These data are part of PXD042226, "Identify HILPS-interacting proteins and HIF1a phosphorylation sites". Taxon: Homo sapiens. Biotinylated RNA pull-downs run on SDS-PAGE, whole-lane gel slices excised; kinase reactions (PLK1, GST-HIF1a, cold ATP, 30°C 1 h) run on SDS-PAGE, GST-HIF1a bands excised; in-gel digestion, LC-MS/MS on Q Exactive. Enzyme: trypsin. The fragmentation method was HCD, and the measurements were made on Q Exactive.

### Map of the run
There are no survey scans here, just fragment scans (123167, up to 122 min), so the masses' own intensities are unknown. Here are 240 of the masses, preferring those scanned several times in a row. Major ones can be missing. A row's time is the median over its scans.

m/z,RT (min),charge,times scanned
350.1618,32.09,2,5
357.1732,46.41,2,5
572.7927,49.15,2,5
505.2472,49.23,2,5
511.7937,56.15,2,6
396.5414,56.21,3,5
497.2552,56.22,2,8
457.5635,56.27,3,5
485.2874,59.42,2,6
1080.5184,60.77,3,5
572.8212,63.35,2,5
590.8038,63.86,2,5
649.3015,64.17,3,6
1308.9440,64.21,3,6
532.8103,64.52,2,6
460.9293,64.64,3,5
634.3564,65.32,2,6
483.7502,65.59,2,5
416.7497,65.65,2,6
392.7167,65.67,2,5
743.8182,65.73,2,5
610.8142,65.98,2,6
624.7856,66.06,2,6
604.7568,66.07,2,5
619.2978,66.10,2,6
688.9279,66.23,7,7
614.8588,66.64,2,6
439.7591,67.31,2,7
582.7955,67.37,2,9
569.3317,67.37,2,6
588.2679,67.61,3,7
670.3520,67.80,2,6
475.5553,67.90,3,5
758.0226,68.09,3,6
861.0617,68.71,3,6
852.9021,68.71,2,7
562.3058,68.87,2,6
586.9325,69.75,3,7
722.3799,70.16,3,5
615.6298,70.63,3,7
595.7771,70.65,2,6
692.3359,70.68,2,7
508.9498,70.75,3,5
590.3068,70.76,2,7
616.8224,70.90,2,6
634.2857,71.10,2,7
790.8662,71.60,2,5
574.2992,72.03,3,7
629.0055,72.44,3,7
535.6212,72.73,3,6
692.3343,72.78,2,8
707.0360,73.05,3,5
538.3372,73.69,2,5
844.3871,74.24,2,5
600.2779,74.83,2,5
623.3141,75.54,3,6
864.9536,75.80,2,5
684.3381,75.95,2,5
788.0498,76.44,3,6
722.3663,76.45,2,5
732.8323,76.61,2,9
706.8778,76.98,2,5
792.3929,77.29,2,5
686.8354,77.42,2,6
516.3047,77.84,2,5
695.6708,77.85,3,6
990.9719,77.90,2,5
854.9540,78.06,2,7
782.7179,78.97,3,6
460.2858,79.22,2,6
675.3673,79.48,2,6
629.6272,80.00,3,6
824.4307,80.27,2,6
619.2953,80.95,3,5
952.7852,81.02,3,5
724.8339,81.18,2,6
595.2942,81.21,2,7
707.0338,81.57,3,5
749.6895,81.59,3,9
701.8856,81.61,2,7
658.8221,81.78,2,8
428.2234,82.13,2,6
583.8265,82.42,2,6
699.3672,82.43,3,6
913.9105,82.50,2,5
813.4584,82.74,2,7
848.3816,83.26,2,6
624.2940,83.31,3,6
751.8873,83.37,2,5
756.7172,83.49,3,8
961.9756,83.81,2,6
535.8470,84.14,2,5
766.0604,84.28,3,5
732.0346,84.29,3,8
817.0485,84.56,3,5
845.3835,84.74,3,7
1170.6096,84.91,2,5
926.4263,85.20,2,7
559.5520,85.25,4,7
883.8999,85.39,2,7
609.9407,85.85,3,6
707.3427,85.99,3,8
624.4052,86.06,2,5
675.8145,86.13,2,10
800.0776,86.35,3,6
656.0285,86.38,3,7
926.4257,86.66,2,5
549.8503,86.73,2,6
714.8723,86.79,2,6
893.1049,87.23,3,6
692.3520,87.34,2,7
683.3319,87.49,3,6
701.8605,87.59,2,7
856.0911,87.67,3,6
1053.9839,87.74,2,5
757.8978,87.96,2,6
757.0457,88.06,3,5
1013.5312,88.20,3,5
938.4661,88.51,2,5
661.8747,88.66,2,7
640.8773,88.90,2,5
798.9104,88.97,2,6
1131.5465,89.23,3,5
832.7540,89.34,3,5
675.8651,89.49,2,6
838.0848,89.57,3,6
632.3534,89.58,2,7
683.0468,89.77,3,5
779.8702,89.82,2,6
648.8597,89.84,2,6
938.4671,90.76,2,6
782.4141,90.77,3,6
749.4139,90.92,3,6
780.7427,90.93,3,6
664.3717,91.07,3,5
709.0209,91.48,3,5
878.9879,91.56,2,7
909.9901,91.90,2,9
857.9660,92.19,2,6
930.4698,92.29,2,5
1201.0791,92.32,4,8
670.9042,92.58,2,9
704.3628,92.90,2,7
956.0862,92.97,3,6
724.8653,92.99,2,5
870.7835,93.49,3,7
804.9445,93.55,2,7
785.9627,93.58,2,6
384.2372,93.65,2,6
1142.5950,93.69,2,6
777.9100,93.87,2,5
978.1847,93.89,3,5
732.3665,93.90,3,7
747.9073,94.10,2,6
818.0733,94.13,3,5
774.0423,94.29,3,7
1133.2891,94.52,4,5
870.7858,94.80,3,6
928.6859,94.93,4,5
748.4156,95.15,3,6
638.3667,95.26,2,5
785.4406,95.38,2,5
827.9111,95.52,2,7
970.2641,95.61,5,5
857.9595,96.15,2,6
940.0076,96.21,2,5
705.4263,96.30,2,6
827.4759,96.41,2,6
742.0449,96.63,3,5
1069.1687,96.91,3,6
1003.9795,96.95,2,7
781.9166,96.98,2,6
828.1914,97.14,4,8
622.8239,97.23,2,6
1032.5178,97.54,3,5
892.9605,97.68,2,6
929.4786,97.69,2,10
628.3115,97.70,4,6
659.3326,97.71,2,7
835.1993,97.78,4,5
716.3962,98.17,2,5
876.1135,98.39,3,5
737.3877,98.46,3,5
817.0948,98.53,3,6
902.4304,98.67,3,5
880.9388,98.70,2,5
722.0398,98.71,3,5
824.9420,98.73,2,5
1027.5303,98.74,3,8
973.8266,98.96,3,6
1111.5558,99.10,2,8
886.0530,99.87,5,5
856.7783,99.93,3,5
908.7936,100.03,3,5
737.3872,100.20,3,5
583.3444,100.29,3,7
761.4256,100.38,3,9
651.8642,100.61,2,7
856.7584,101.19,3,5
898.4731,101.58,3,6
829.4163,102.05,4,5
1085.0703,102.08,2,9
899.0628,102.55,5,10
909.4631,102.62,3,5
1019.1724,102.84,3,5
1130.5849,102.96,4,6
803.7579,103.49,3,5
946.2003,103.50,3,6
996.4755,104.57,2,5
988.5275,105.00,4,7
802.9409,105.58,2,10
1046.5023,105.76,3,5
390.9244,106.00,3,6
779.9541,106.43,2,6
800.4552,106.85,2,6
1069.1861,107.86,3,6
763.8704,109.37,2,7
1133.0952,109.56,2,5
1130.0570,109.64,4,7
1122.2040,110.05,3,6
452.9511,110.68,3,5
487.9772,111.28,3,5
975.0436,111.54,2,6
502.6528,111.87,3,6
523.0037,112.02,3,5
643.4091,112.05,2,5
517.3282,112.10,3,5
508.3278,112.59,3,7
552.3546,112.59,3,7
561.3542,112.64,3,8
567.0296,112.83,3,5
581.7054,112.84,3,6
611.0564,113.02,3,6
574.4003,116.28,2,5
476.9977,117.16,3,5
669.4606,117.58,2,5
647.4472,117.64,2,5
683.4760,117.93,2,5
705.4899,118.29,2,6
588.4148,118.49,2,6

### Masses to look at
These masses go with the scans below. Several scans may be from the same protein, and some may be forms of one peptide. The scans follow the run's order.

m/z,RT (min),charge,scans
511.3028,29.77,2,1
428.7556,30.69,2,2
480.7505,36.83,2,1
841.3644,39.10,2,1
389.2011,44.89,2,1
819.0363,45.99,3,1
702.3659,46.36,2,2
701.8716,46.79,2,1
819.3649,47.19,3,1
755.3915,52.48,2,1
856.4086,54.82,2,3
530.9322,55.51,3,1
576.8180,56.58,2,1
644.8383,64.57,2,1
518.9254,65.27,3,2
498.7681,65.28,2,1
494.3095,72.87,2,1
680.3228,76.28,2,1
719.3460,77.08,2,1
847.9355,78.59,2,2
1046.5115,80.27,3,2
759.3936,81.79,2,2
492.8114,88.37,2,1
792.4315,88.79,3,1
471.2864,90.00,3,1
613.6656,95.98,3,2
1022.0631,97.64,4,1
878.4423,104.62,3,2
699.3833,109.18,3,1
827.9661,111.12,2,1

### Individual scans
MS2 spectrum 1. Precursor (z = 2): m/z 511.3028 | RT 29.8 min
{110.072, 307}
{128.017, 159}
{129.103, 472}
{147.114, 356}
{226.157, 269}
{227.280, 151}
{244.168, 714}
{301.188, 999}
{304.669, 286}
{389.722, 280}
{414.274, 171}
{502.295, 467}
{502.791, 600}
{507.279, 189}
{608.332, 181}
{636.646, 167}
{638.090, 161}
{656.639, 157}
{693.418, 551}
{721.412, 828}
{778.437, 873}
Ion assignments: 147.114 = y1 +K, 244.168 = y2 +P, 301.188 = y3 +G, 414.274 = y4 +L, 507.279 = b4, 608.332 = b5 +T, 304.669 = b5 2+, 721.412 = b6 +L, 778.437 = b7 +G, 389.722 = b7 2+, 129.103 = y1-H2O, 226.157 = y2-H2O, 693.418 = a6, 502.295 = precursor-H2O 2+, 502.791 = precursor-NH3 2+, 110.072 = imm(H)
ID: RVNHTLGPK (very high)

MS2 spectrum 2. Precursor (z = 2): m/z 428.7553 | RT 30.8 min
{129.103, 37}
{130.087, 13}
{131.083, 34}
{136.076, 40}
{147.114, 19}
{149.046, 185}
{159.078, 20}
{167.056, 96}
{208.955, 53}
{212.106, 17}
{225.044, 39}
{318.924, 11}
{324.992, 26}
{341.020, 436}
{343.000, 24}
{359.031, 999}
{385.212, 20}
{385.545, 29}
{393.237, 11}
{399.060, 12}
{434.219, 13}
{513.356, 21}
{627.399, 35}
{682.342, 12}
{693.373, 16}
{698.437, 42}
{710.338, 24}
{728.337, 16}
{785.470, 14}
Ion assignments: 147.114 = y1 +K, 513.356 = y4 +LRP, 627.399 = y5 +N, 698.437 = y6 +A, 785.470 = y7 +S, 393.237 = y7 2+, 159.078 = b2 +AS, 129.103 = y1-H2O, 130.087 = y1-NH3, 212.106 = b3-H2O, 693.373 = b7-NH3, 131.083 = a2
ID: ASANLRPK (high)

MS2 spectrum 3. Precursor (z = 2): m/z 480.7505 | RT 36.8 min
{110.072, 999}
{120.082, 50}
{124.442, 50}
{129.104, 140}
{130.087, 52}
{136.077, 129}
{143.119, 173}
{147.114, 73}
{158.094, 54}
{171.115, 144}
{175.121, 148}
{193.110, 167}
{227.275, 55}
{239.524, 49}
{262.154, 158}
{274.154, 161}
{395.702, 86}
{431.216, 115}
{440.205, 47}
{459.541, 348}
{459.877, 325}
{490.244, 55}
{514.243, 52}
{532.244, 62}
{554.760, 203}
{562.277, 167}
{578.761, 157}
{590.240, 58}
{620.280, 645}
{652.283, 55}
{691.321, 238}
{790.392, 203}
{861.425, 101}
Ion assignments: 175.121 = y1 +R, 562.277 = y4 +HSY, 691.321 = y5 +E, 790.392 = y6 +V, 395.702 = y6 2+, 861.425 = y7 +A, 431.216 = y7 2+, 171.115 = b2 +VA, 158.094 = y1-NH3, 143.119 = a2, 110.072 = imm(H), 136.077 = imm(Y)
ID: VAVEHSYR (very high)

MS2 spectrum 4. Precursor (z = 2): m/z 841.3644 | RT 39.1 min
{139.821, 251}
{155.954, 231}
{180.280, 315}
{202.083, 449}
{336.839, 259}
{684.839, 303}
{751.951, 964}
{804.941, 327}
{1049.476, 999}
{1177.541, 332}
Ion assignments: 1049.476 = y10, 1177.541 = y11 +Q, 202.083 = b2 +NS
ID: NSSTDQGSDEEGSLQK (low)

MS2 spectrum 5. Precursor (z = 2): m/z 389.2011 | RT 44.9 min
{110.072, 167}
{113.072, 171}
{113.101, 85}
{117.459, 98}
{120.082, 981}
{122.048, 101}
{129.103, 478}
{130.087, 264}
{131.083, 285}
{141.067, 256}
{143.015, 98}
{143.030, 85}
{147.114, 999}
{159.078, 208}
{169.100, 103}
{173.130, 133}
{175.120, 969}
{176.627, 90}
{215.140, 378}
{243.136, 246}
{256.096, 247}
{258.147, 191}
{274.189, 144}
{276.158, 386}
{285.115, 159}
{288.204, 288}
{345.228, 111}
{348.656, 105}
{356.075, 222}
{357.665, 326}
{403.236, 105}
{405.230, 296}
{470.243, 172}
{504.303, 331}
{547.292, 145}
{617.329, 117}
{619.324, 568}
Ion assignments: 175.120 = y1 +R, 274.189 = y2 +V, 405.230 = y3 +M, 504.303 = y4 +V, 619.324 = y5 +D, 159.078 = b2 +GT, 141.067 = b2-H2O, 256.096 = b3-H2O, 131.083 = a2
ID: GTDVMVR (very high)

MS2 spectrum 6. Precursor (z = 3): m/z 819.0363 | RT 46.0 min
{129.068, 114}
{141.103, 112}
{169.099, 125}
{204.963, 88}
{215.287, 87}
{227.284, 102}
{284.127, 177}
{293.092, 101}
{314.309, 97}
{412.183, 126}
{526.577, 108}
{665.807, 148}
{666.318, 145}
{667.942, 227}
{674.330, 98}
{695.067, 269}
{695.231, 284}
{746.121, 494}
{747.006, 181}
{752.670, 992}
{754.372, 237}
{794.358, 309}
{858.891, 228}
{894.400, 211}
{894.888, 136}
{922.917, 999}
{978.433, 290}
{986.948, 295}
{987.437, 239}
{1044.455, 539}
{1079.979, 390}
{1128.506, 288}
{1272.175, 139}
Ion assignments: 674.330 = y6, 665.807 = y11 2+, 794.358 = y14 2+ +AAD, 858.891 = y15 2+ +E, 894.400 = y16 2+ +A, 922.917 = y17 2+ +G, 986.948 = y18 2+ +Q, 1044.455 = y19 2+ +D, 1079.979 = y20 2+ +A, 1128.506 = y21 2+ +P, 752.670 = y21 3+, 129.068 = b2 +AG, 978.433 = y18-NH3 2+, 141.103 = int(AP-CO), 169.099 = int(AP), 284.127 = int(PAD), 412.183 = int(PADQ)
ID: AGAPADQGAEAADNQREEAADNQR (high)

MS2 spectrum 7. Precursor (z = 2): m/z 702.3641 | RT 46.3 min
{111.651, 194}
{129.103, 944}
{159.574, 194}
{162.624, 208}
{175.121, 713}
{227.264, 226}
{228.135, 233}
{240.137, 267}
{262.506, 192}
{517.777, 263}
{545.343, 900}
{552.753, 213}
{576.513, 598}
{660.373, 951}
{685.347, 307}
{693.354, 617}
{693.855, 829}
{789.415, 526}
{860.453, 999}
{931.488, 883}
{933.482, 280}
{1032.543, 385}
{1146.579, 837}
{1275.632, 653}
Ion assignments: 175.121 = y1 +R, 545.343 = y5, 660.373 = y6 +N(+0.98), 789.415 = y7 +E, 860.453 = y8 +A, 931.488 = y9 +A, 1032.543 = y10 +T, 1146.579 = y11 +N, 1275.632 = y12 +E, 240.137 = b2-H2O, 693.354 = precursor-H2O 2+, 693.855 = precursor-NH3 2+
ID: KENTAAEN(+0.98)GLTVR (very high)

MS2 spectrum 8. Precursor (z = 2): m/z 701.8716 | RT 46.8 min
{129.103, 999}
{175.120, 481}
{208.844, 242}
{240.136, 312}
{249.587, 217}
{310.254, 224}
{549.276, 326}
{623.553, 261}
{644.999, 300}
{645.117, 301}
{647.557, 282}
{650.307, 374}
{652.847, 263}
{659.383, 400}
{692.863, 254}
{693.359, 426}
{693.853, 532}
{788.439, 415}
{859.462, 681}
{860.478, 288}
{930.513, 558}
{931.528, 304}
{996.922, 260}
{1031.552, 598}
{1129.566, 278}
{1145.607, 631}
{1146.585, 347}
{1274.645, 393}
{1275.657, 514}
Relative to scan 7, the neutral mass is about 0.99 Da lighter. Shared peaks include that scan's y1. Moved by the same mass: scan 7's y6 to 659.383, y7 to 788.439, y8 to 859.462, y9 to 930.513, y10 to 1031.552.
Ion assignments: 175.120 = y1 +R, 659.383 = y6, 788.439 = y7 +E, 859.462 = y8 +A, 930.513 = y9 +A, 1031.552 = y10 +T, 1145.607 = y11 +N, 1274.645 = y12 +E, 1129.566 = b11, 240.136 = b2-H2O, 692.863 = precursor-H2O 2+, 693.359 = precursor-NH3 2+, 1275.657 = y12 M+1
ID: KENTAAENGLTVR (very high)

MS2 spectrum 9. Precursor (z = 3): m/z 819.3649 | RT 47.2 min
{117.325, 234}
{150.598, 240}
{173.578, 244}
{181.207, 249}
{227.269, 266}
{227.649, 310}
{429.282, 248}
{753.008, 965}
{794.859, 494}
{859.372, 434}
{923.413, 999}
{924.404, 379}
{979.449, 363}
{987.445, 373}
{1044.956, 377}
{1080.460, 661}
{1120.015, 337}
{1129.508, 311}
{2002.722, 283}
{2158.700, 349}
Ion assignments: 794.859 = y14 2+, 859.372 = y15 2+ +E, 923.413 = y17 2+ +GA, 987.445 = y18 2+ +Q, 1044.956 = y19 2+ +D, 1080.460 = y20 2+ +A, 753.008 = y21 3+ +P, 1120.015 = y21-H2O 2+
ID: AGAPADQGAEAADNQ(+0.98)REEAADNQR (very low); AGAPADQGAEAADNQREEAADNQ(+0.98)R (very low); AGAPADQGAEAADN(+0.98)QREEAADNQR (very low); AGAPADQGAEAADNQREEAADN(+0.98)QR (very low)
The fragments leave the site open.

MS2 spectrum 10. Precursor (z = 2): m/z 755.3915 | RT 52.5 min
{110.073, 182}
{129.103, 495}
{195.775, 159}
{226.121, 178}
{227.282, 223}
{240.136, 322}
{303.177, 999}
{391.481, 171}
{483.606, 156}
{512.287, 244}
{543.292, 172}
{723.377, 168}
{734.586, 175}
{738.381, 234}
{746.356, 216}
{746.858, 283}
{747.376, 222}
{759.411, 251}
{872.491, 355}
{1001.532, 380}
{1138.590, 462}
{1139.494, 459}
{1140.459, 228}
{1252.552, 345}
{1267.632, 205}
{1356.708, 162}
Ion assignments: 303.177 = y2 +QR, 759.411 = y6, 872.491 = y7 +I, 1001.532 = y8 +E, 1138.590 = y9 +H, 1267.632 = y10 +E, 226.121 = b2-NH3, 110.073 = imm(H)
ID: NKEHEIEVIDQR (very high)

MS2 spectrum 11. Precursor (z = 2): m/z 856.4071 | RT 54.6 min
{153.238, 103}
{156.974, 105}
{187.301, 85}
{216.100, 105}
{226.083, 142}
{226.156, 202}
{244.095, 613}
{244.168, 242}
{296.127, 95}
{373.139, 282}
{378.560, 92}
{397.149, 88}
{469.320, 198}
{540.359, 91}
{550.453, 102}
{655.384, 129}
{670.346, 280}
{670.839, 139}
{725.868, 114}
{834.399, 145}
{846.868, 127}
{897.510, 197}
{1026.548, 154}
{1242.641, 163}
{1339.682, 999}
Ion assignments: 244.168 = y2 +PK, 469.320 = y4 +PK, 540.359 = y5 +A, 655.384 = y6 +D, 897.510 = y8 +EI, 1026.548 = y9 +E, 1242.641 = y11 +SE, 1339.682 = y12 +P, 670.346 = y12 2+, 244.095 = b2 +NE, 373.139 = b3 +E, 226.156 = y2-H2O, 725.868 = y13-H2O 2+, 226.083 = b2-H2O, 216.100 = a2
ID: NEEPSEEEIDAPKPK (very high)

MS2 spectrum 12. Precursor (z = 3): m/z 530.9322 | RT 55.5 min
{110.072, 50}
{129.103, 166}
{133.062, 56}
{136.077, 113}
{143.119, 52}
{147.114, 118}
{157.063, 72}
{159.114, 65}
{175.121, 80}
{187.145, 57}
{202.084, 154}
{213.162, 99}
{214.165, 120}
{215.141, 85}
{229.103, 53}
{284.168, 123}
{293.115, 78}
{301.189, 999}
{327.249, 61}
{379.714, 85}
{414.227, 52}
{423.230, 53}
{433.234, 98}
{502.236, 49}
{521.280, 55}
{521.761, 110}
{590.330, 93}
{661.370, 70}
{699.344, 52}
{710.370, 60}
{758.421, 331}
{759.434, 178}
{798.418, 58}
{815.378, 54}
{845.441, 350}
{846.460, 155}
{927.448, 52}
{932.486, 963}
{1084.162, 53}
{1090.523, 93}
Ion assignments: 147.114 = y1 +K, 284.168 = y2 +H, 699.344 = y6, 798.418 = y7 +V, 927.448 = y8 +E, 1090.523 = y9 +Y, 202.084 = b2 +SN, 129.103 = y1-H2O, 110.072 = imm(H), 136.077 = imm(Y)
ID: SNISVYEVDGKDHK (high)

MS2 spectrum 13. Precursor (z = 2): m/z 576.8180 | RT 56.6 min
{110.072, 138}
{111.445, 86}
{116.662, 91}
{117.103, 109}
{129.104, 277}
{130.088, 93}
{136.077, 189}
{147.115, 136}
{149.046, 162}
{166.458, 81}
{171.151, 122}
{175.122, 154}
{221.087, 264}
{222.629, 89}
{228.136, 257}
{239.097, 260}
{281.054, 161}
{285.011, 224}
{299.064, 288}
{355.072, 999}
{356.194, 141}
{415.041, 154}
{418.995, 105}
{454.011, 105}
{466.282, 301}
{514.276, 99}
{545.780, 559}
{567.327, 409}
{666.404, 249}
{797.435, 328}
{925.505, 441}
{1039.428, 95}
Ion assignments: 175.122 = y1 +R, 466.282 = y4 +PPP, 567.327 = y5 +T, 666.404 = y6 +V, 797.435 = y7 +M, 925.505 = y8 +Q, 228.136 = b2 +VQ, 356.194 = b3 +Q
ID: VQQMVTPPPR (very high)

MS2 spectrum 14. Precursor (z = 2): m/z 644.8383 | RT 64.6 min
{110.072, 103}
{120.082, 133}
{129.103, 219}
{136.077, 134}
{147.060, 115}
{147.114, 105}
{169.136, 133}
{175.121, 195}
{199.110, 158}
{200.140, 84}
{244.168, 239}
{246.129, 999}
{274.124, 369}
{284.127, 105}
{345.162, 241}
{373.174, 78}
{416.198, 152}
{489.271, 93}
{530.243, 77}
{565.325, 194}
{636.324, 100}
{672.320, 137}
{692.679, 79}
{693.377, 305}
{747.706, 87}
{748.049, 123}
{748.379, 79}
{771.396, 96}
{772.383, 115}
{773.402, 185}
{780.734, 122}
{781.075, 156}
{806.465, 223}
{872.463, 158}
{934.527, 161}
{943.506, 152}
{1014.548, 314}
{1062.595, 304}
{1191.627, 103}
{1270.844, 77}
Ion assignments: 175.121 = y1 +R, 565.325 = y5, 693.377 = y6 +Q, 806.465 = y7 +L, 934.527 = y8 +Q, 1062.595 = y10 +GA, 1191.627 = y11 +E, 284.127 = b3 +PEG, 199.110 = a2, 636.324 = precursor-NH3 2+, 110.072 = imm(H)
ID: PEGAQLQGPVHR (high)

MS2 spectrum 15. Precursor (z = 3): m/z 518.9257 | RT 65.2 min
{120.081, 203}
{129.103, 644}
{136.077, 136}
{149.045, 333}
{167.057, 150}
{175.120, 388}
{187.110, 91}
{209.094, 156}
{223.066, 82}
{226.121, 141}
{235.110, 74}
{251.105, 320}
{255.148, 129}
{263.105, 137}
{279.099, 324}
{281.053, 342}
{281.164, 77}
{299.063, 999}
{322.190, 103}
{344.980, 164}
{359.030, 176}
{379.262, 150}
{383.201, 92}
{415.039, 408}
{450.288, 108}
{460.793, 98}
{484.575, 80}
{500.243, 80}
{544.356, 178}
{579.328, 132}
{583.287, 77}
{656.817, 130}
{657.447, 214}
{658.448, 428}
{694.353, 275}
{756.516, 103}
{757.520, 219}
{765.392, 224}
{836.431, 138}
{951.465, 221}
Ion assignments: 175.120 = y1 +R, 322.190 = y2 +F, 450.288 = y3 +K, 579.328 = y4 +E, 694.353 = y5 +D, 765.392 = y6 +A, 383.201 = y6 2+, 836.431 = y7 +A, 951.465 = y8 +D, 583.287 = y10 2+ +DV, 656.817 = y11 2+ +F, 281.164 = y4-H2O 2+, 226.121 = b2-NH3, 120.081 = imm(F)
ID: NKFDVDAADEKFR (very high)

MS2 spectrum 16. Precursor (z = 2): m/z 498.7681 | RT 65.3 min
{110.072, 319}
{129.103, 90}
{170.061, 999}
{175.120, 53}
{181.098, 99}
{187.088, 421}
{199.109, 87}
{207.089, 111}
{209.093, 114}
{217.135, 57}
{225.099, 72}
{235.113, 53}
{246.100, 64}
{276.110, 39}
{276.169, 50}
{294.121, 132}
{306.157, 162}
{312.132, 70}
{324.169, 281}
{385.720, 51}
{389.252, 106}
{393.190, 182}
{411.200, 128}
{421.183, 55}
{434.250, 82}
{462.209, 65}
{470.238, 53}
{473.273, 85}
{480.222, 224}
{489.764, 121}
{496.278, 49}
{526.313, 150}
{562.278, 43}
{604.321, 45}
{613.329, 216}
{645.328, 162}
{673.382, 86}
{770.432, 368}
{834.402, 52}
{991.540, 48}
Ion assignments: 175.120 = y1 +R, 276.169 = y2 +T, 389.252 = y3 +L, 526.313 = y4 +H, 673.382 = y5 +F, 770.432 = y6 +P, 385.720 = y6 2+, 434.250 = y7 2+ +P, 209.093 = b2-H2O, 199.109 = a2, 489.764 = precursor-H2O 2+, 110.072 = imm(H)
ID: EPPFHLTR (very high)

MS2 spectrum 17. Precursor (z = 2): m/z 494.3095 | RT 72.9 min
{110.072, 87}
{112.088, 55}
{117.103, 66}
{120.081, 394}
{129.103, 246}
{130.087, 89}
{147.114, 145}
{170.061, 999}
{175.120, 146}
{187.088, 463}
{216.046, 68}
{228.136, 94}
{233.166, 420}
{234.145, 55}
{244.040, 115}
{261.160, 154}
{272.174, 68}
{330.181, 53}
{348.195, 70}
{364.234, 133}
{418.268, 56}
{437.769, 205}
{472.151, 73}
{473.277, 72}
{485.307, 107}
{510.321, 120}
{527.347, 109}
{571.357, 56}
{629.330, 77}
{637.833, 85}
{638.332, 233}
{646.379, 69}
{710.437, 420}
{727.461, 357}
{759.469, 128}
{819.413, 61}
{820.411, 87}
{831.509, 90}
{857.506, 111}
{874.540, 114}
Ion assignments: 175.120 = y1 +R, 272.174 = y2 +P, 527.347 = y4 +VR, 727.461 = y6 +SI, 364.234 = y6 2+, 874.540 = y7 +F, 437.769 = y7 2+, 261.160 = b2 +LF, 348.195 = b3 +S, 510.321 = y4-NH3, 710.437 = y6-NH3, 857.506 = y7-NH3, 330.181 = b3-H2O, 233.166 = a2, 485.307 = precursor-H2O 2+, 112.088 = imm(R-NH3), 120.081 = imm(F)
ID: LFSIVRPR (very high)

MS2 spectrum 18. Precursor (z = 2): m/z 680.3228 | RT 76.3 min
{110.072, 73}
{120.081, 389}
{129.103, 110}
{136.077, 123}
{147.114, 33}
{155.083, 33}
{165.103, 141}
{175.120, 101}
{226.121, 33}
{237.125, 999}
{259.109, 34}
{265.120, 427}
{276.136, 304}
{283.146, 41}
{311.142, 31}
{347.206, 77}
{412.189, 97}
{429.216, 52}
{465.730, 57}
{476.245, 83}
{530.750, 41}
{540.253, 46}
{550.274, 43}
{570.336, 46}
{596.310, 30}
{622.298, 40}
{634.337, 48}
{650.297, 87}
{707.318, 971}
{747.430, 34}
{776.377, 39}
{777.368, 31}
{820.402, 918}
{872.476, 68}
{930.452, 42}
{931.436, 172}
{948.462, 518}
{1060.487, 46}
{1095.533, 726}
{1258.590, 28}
Ion assignments: 175.120 = y1 +R, 707.318 = y6, 820.402 = y7 +L, 948.462 = y8 +Q, 311.142 = b2 +FY, 412.189 = b3 +T, 540.253 = b4 +Q, 930.452 = y8-H2O, 931.436 = y8-NH3, 465.730 = y8-H2O 2+, 283.146 = a2, 237.125 = int(YT-CO), 265.120 = int(YT), 120.081 = imm(F), 136.077 = imm(Y)
ID: FYTQLDAAQM(+15.99)R (very high)

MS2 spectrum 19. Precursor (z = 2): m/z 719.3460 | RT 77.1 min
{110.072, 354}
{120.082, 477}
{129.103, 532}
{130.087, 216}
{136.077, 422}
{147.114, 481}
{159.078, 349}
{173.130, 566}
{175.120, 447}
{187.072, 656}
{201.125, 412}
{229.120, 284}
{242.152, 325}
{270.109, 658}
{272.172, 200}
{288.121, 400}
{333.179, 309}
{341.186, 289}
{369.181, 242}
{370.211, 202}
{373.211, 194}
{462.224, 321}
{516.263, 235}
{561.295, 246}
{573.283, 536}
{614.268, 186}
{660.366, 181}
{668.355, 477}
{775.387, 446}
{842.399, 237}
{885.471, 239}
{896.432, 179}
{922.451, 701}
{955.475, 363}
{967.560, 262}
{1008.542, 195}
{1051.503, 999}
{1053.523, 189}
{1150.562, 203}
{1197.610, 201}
Ion assignments: 147.114 = y1 +K, 333.179 = y3 +GE, 462.224 = y4 +E, 561.295 = y5 +V, 660.366 = y6 +V, 775.387 = y7 +D, 922.451 = y8 +F, 1051.503 = y9 +E, 1150.562 = y10 +V, 187.072 = b2 +GE, 288.121 = b3 +T, 129.103 = y1-H2O, 130.087 = y1-NH3, 270.109 = b3-H2O, 369.181 = b4-H2O, 159.078 = a2, 173.130 = int(TV-CO), 201.125 = int(TV), 229.120 = int(VE), 120.082 = imm(F)
ID: GETVEFDVVEGEK (very high)

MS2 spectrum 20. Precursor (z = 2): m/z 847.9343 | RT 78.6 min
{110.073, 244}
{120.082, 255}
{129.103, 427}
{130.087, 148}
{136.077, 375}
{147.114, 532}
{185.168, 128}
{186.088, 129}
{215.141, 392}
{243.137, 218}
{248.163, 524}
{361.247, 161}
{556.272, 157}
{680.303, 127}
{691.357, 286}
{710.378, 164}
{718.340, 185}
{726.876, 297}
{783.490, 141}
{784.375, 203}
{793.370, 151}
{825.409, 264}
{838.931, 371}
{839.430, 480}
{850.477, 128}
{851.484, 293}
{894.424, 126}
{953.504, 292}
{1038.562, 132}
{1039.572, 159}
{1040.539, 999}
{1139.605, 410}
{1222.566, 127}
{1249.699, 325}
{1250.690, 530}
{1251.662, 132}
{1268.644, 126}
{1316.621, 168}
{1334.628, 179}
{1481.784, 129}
Ion assignments: 147.114 = y1 +K, 248.163 = y2 +T, 361.247 = y3 +I, 710.378 = y6 +FSD, 825.409 = y7 +D, 953.504 = y8 +K, 1040.539 = y9 +S, 1139.605 = y10 +V, 691.357 = y12 2+ +NQ, 726.876 = y13 2+ +A, 243.137 = b2 +EL, 556.272 = b5 +ANQ, 1334.628 = b12, 129.103 = y1-H2O, 130.087 = y1-NH3, 1316.621 = b12-H2O, 215.141 = a2, 838.931 = precursor-H2O 2+, 839.430 = precursor-NH3 2+, 186.088 = int(AN), 120.082 = imm(F)
ID: ELANQVSKDFSDITK (very high)

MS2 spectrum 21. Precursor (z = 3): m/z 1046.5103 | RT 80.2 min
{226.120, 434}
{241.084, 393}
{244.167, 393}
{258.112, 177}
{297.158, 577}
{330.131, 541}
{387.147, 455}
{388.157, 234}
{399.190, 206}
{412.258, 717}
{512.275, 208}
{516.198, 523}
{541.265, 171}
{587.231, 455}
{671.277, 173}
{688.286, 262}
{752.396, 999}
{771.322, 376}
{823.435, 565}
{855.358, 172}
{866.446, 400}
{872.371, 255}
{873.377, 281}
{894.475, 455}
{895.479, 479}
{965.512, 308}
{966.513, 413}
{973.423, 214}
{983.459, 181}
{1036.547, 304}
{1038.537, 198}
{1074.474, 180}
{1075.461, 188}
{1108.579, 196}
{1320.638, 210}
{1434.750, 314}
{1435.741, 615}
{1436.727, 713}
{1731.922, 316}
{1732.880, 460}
Ion assignments: 244.167 = y2 +PK, 412.258 = y4 +PA, 752.396 = y7 +PQD, 823.435 = y8 +A, 894.475 = y9 +A, 965.512 = y10 +A, 1036.547 = y11 +A, 330.131 = b3 +(+42.01)-SEA, 387.147 = b4 +G, 516.198 = b5 +E, 587.231 = b6 +A, 688.286 = b7 +T, 1320.638 = y14-NH3, 241.084 = b2-H2O, 771.322 = b8-H2O, 872.371 = b9-H2O, 973.423 = b10-H2O, 1074.474 = b11-H2O, 226.120 = int(PQ), 258.112 = int(EAG), 297.158 = int(PQA), 399.190 = int(APTE), 541.265 = int(PTEAAA), 873.377 = b9-H2O M+1, 895.479 = y9 M+1
ID: (+42.01)-SEAGEATTTTTTTLPQAPTEAAAAAPQDPAPK (high)

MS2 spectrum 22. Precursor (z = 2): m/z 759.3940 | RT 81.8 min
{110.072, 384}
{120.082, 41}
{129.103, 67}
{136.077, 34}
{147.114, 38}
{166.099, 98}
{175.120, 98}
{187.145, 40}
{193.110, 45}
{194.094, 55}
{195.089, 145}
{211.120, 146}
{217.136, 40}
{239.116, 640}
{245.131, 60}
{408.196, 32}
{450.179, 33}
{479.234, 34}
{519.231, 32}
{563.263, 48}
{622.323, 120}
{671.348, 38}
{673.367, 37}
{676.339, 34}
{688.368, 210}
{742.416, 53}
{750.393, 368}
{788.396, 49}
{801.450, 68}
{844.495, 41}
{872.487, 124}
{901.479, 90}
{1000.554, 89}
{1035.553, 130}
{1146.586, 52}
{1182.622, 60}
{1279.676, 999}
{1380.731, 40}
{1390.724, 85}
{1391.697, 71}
Ion assignments: 175.120 = y1 +R, 688.368 = y6, 801.450 = y7 +L, 872.487 = y8 +A, 1035.553 = y9 +Y, 1182.622 = y10 +F, 1279.676 = y11 +P, 1380.731 = y12 +T, 239.116 = b2 +HT, 211.120 = a2, 750.393 = precursor-H2O 2+, 217.136 = int(PF-CO), 245.131 = int(PF), 408.196 = int(PFY), 479.234 = int(PFYA), 110.072 = imm(H), 120.082 = imm(F), 136.077 = imm(Y)
ID: HTPFYALPSSLER (very high)

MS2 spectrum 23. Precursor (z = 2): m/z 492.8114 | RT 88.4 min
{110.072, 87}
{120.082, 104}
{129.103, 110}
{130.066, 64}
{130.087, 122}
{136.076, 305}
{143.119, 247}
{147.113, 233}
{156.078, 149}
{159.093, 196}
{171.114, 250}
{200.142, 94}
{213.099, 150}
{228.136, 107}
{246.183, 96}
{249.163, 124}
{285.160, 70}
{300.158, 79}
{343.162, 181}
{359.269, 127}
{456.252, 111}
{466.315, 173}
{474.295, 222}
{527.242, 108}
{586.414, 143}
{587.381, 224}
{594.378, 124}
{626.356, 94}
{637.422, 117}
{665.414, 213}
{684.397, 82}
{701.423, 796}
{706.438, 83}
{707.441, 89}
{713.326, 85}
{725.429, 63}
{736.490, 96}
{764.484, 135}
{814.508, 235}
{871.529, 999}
Ion assignments: 147.113 = y1 +K, 246.183 = y2 +V, 359.269 = y3 +L, 587.381 = y5 +DI, 701.423 = y6 +N, 814.508 = y7 +L, 871.529 = y8 +G, 171.114 = b2 +LG, 626.356 = b6, 129.103 = y1-H2O, 130.087 = y1-NH3, 684.397 = y6-NH3, 143.119 = a2, 200.142 = int(LN-CO), 228.136 = int(LN), 285.160 = int(GLN), 343.162 = int(LND)
ID: LGLNDILVK (very high)

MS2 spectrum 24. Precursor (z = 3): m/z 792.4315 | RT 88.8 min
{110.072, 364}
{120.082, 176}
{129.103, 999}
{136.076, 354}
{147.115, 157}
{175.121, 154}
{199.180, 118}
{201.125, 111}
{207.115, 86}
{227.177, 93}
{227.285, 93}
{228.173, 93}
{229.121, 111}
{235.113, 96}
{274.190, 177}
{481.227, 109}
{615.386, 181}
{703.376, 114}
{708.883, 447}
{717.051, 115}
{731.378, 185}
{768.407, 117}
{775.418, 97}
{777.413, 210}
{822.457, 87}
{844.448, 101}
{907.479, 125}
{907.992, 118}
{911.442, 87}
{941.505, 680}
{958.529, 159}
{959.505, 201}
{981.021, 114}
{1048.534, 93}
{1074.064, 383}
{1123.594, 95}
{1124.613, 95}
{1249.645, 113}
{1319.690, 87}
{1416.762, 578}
Ion assignments: 175.121 = y1 +R, 274.190 = y2 +V, 615.386 = y5 +LVE, 844.448 = y7 +ND, 941.505 = y8 +P, 1319.690 = y11 +SYK, 1416.762 = y12 +P, 708.883 = y12 2+, 777.413 = y13 2+ +H, 907.479 = y15 2+ +FL, 981.021 = y16 2+ +F, 1074.064 = y17 2+ +W, 1123.594 = y18 2+ +V, 228.173 = b2 +KV, 958.529 = b7, 768.407 = y13-H2O 2+, 1124.613 = b9-H2O, 201.125 = int(DL-CO), 229.121 = int(DL), 481.227 = int(WFF), 110.072 = imm(H), 120.082 = imm(F), 136.076 = imm(Y)
ID: KVWFFLHPSYKPNDLVEVR as its M+1 isotope (very high)

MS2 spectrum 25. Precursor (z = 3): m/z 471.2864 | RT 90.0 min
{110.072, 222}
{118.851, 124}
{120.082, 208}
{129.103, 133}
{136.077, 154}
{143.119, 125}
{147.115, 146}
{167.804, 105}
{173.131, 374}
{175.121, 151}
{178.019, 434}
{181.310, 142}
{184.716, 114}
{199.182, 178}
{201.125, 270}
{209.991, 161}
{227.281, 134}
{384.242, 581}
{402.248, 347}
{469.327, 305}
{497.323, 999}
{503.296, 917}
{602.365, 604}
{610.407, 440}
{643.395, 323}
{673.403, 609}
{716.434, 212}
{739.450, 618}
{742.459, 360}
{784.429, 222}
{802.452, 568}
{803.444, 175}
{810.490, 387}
Ion assignments: 175.121 = y1 +R, 402.248 = y3 +NL, 503.296 = y4 +T, 602.365 = y5 +V, 673.403 = y6 +A, 802.452 = y7 +E, 384.242 = b3 +RNL, 497.323 = b4 +I, 610.407 = b5 +I, 739.450 = b6 +E, 810.490 = b7 +A, 784.429 = y7-H2O, 469.327 = a4, 173.131 = int(VT-CO), 201.125 = int(VT)
ID: RNLIIEAVTNLR (very high)

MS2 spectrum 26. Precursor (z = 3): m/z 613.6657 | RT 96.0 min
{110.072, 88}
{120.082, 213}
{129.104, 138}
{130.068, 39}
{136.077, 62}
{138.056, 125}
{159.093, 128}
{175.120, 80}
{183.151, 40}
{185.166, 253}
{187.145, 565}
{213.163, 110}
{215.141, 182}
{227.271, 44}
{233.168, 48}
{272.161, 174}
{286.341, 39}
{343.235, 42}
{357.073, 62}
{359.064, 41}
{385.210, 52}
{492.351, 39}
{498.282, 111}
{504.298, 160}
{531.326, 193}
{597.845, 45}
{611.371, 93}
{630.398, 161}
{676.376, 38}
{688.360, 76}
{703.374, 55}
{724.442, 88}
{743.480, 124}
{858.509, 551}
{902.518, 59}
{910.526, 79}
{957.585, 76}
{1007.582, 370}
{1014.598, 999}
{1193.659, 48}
Ion assignments: 175.120 = y1 +R, 498.282 = y4 +HSV, 611.371 = y5 +L, 724.442 = y6 +L, 910.526 = y7 +W, 1007.582 = y8 +P, 504.298 = y8 2+, 1193.659 = y9 +W, 676.376 = y11 2+ +SA, 213.163 = b2 +LV, 185.166 = a2, 110.072 = imm(H), 159.093 = imm(W)
ID: LVAM(+15.99)GSAWPWLLHSVR (very high)

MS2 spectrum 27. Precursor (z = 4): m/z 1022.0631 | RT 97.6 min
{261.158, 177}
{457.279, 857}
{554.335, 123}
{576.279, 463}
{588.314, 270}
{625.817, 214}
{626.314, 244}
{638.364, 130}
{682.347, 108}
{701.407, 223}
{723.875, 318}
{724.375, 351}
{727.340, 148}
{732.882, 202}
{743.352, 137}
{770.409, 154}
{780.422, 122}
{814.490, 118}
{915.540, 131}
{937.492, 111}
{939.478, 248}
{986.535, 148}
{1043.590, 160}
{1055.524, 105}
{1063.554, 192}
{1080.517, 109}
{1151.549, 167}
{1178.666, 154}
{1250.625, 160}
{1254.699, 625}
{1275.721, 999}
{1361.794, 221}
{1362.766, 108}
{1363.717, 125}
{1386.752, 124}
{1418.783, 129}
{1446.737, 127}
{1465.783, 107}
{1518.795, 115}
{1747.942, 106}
Ion assignments: 261.158 = y2 +NK, 457.279 = y4 +PV, 588.314 = y5 +M, 701.407 = y6 +L, 814.490 = y7 +I, 915.540 = y8 +T, 1043.590 = y9 +Q, 1254.699 = y24 2+, 1361.794 = y26 2+ +TI, 727.340 = b7, 1080.517 = b10 +PQQ, 1151.549 = b11 +A, 576.279 = b11 2+, 1250.625 = b12 +V, 625.817 = b12 2+, 1363.717 = b13 +L, 682.347 = b13 2+, 732.882 = b14 2+ +T, 1275.721 = b37 3+, 1446.737 = b14-H2O, 723.875 = b14-H2O 2+, 724.375 = b14-NH3 2+, 780.422 = b15-H2O 2+, 1362.766 = b26-H2O 2+, 554.335 = int(PSQLK), 626.314 = b12 2+ M+1
ID: IHSSQSSPQQAVLTIPSQLKPLSVNTSGGVQTILMPVNK (high)

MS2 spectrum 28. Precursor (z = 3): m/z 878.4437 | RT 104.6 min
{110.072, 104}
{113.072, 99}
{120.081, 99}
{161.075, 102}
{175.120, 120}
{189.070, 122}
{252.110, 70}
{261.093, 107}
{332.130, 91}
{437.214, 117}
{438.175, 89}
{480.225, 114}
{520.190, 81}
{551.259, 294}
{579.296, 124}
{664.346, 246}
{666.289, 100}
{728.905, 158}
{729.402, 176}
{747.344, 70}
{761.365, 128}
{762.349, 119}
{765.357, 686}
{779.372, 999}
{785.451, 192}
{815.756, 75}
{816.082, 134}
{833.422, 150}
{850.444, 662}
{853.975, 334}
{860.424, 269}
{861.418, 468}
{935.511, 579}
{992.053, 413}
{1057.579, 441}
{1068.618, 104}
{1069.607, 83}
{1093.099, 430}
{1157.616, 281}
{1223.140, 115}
Ion assignments: 175.120 = y1 +R, 1068.618 = y10, 728.905 = y13 2+ +MTR, 785.451 = y14 2+ +I, 853.975 = y15 2+ +H, 935.511 = y16 2+ +Y, 992.053 = y17 2+ +L, 1057.579 = y18 2+ +M, 1093.099 = y19 2+ +A, 1157.616 = y20 2+ +E, 1223.140 = y21 2+ +M, 815.756 = y21 3+, 189.070 = b2 +GM, 520.190 = b5 +MEA, 161.075 = a2, 332.130 = int(MEA), 110.072 = imm(H), 729.402 = y13 2+ M+1
ID: GMMEAMLYHIMTRPGIPESSLLR (very high)

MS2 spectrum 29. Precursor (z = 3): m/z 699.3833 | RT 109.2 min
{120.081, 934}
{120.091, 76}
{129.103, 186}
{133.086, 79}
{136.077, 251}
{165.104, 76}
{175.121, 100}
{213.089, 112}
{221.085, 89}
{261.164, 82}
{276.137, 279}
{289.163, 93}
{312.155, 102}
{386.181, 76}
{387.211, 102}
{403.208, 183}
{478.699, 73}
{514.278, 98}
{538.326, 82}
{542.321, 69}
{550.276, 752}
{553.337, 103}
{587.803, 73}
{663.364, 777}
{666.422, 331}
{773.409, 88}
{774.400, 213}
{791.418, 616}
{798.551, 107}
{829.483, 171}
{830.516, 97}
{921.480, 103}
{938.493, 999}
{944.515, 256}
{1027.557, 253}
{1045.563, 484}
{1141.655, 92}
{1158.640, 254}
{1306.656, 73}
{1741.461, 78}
Ion assignments: 175.121 = y1 +R, 289.163 = y2 +N, 403.208 = y3 +N, 550.276 = y4 +F, 663.364 = y5 +I, 791.418 = y6 +Q, 938.493 = y7 +F, 553.337 = b5, 666.422 = b6 +L, 829.483 = b7 +Y, 944.515 = b8 +D, 1045.563 = b9 +T, 1158.640 = b10 +I, 386.181 = y3-NH3, 774.400 = y6-NH3, 921.480 = y7-NH3, 1027.557 = b9-H2O, 514.278 = b9-H2O 2+, 213.089 = int(PD), 261.164 = int(IF), 276.137 = int(FQ), 312.155 = int(PDV), 538.326 = int(PDVLL), 120.081 = imm(F), 136.077 = imm(Y)
ID: KPDVLLYDTIFQIFNNR (very high)

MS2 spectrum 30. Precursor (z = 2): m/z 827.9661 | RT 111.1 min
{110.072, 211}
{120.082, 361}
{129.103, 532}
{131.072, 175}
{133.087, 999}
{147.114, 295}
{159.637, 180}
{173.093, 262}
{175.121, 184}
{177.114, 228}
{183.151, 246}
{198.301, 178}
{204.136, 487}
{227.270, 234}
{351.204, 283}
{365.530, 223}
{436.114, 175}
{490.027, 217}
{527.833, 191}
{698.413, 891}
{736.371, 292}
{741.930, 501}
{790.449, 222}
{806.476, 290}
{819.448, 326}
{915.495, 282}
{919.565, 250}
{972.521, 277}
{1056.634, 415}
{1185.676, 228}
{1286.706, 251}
Ion assignments: 147.114 = y1 +K, 204.136 = y2 +G, 351.204 = y3 +F, 806.476 = y7, 919.565 = y8 +I, 1056.634 = y9 +H, 1185.676 = y10 +E, 698.413 = y12 2+ +PL, 741.930 = y13 2+ +S, 173.093 = b2 +TA, 736.371 = b7, 129.103 = y1-H2O, 1286.706 = b12-H2O, 819.448 = precursor-NH3 2+, 110.072 = imm(H), 120.082 = imm(F)
ID: TASPLEHILQTLFGK (very high)

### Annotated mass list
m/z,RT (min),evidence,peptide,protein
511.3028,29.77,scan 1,RVNHTLGPK,GTF3C1
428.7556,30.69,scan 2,ASANLRPK,GTF3C1
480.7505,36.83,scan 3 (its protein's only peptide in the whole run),VAVEHSYR,ZNF574 (rests on one peptide)
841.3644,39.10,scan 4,NSSTDQGSDEEGSLQK (uncertain),"GTF3C1, if the peptide is right"
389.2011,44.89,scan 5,GTDVMVR,GTF3C1
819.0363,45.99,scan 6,AGAPADQGAEAADNQREEAADNQR,CCDC8
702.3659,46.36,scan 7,KENTAAEN(+0.98)GLTVR,GTF3C1
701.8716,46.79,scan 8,KENTAAENGLTVR,GTF3C1
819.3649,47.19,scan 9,AGAPADQGAEAADNQ(+0.98)REEAADNQR (site uncertain),CCDC8
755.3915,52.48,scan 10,NKEHEIEVIDQR,YEATS2
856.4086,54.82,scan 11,NEEPSEEEIDAPKPK,DDX21
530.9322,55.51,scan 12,SNISVYEVDGKDHK,KAT8
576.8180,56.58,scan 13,VQQMVTPPPR,CCDC8
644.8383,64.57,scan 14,PEGAQLQGPVHR,YBX3
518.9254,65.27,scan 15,NKFDVDAADEKFR,XRN2
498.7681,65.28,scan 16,EPPFHLTR,YEATS2
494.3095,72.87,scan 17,LFSIVRPR,XRN2
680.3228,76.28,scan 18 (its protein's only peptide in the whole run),FYTQLDAAQM(+15.99)R,PAN3 (rests on one peptide)
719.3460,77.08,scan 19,GETVEFDVVEGEK,YBX1 (or a close relative)
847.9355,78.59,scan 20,ELANQVSKDFSDITK,DDX21
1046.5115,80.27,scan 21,(+42.01)-SEAGEATTTTTTTLPQAPTEAAAAAPQDPAPK,YBX3
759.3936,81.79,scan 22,HTPFYALPSSLER,YEATS2
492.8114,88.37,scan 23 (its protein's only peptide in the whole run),LGLNDILVK,STON2 (rests on one peptide)
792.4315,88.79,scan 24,KVWFFLHPSYKPNDLVEVR as its M+1 isotope,YEATS2
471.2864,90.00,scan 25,RNLIIEAVTNLR,GTF3C1
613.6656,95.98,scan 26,LVAM(+15.99)GSAWPWLLHSVR,GTF3C1
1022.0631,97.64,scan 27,IHSSQSSPQQAVLTIPSQLKPLSVNTSGGVQTILMPVNK,YEATS2
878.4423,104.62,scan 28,GMMEAMLYHIMTRPGIPESSLLR,GTF3C1
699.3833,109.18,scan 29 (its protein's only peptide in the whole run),KPDVLLYDTIFQIFNNR,CASP4 (or a close relative) (rests on one peptide)
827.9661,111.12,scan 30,TASPLEHILQTLFGK,DIDO1

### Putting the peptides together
- Scans 1, 2, 5, 7, 8, 25, 26 and 28: 7 peptides of General transcription factor 3C polypeptide 1 (GTF3C1, Q12789). These scans cover residues 325-331, 500-507, 618-629, 1143-1155, 1481-1489, 1803-1818 and 2001-2023 of its 2109 residues. Scan 4 may belong here too.
- Scans 6, 9 and 13: 2 peptides of Coiled-coil domain-containing protein 8 (CCDC8, Q9H0W5). These scans cover residues 82-91 and 321-344 of its 538 residues.
- Scans 10, 16, 22, 24 and 27: 5 peptides of YEATS domain-containing protein 2 (YEATS2, Q9ULM3). These scans cover residues 56-67, 253-279, 394-406 and 1037-1075 of its 1422 residues.
- Scans 11 and 20: 2 peptides of Nucleolar RNA helicase 2 (DDX21, Q9NR30). These scans cover residues 117-131 and 271-285 of its 783 residues.
- Scans 14 and 21: 2 peptides of Y-box-binding protein 3 (YBX3, P16989). These scans cover residues 2-33 and 272-283 of its 372 residues.
- Scans 15 and 17: 2 peptides of 5'-3' exoribonuclease 2 (XRN2, Q9H0D6). These scans cover residues 88-95 and 523-535 of its 950 residues.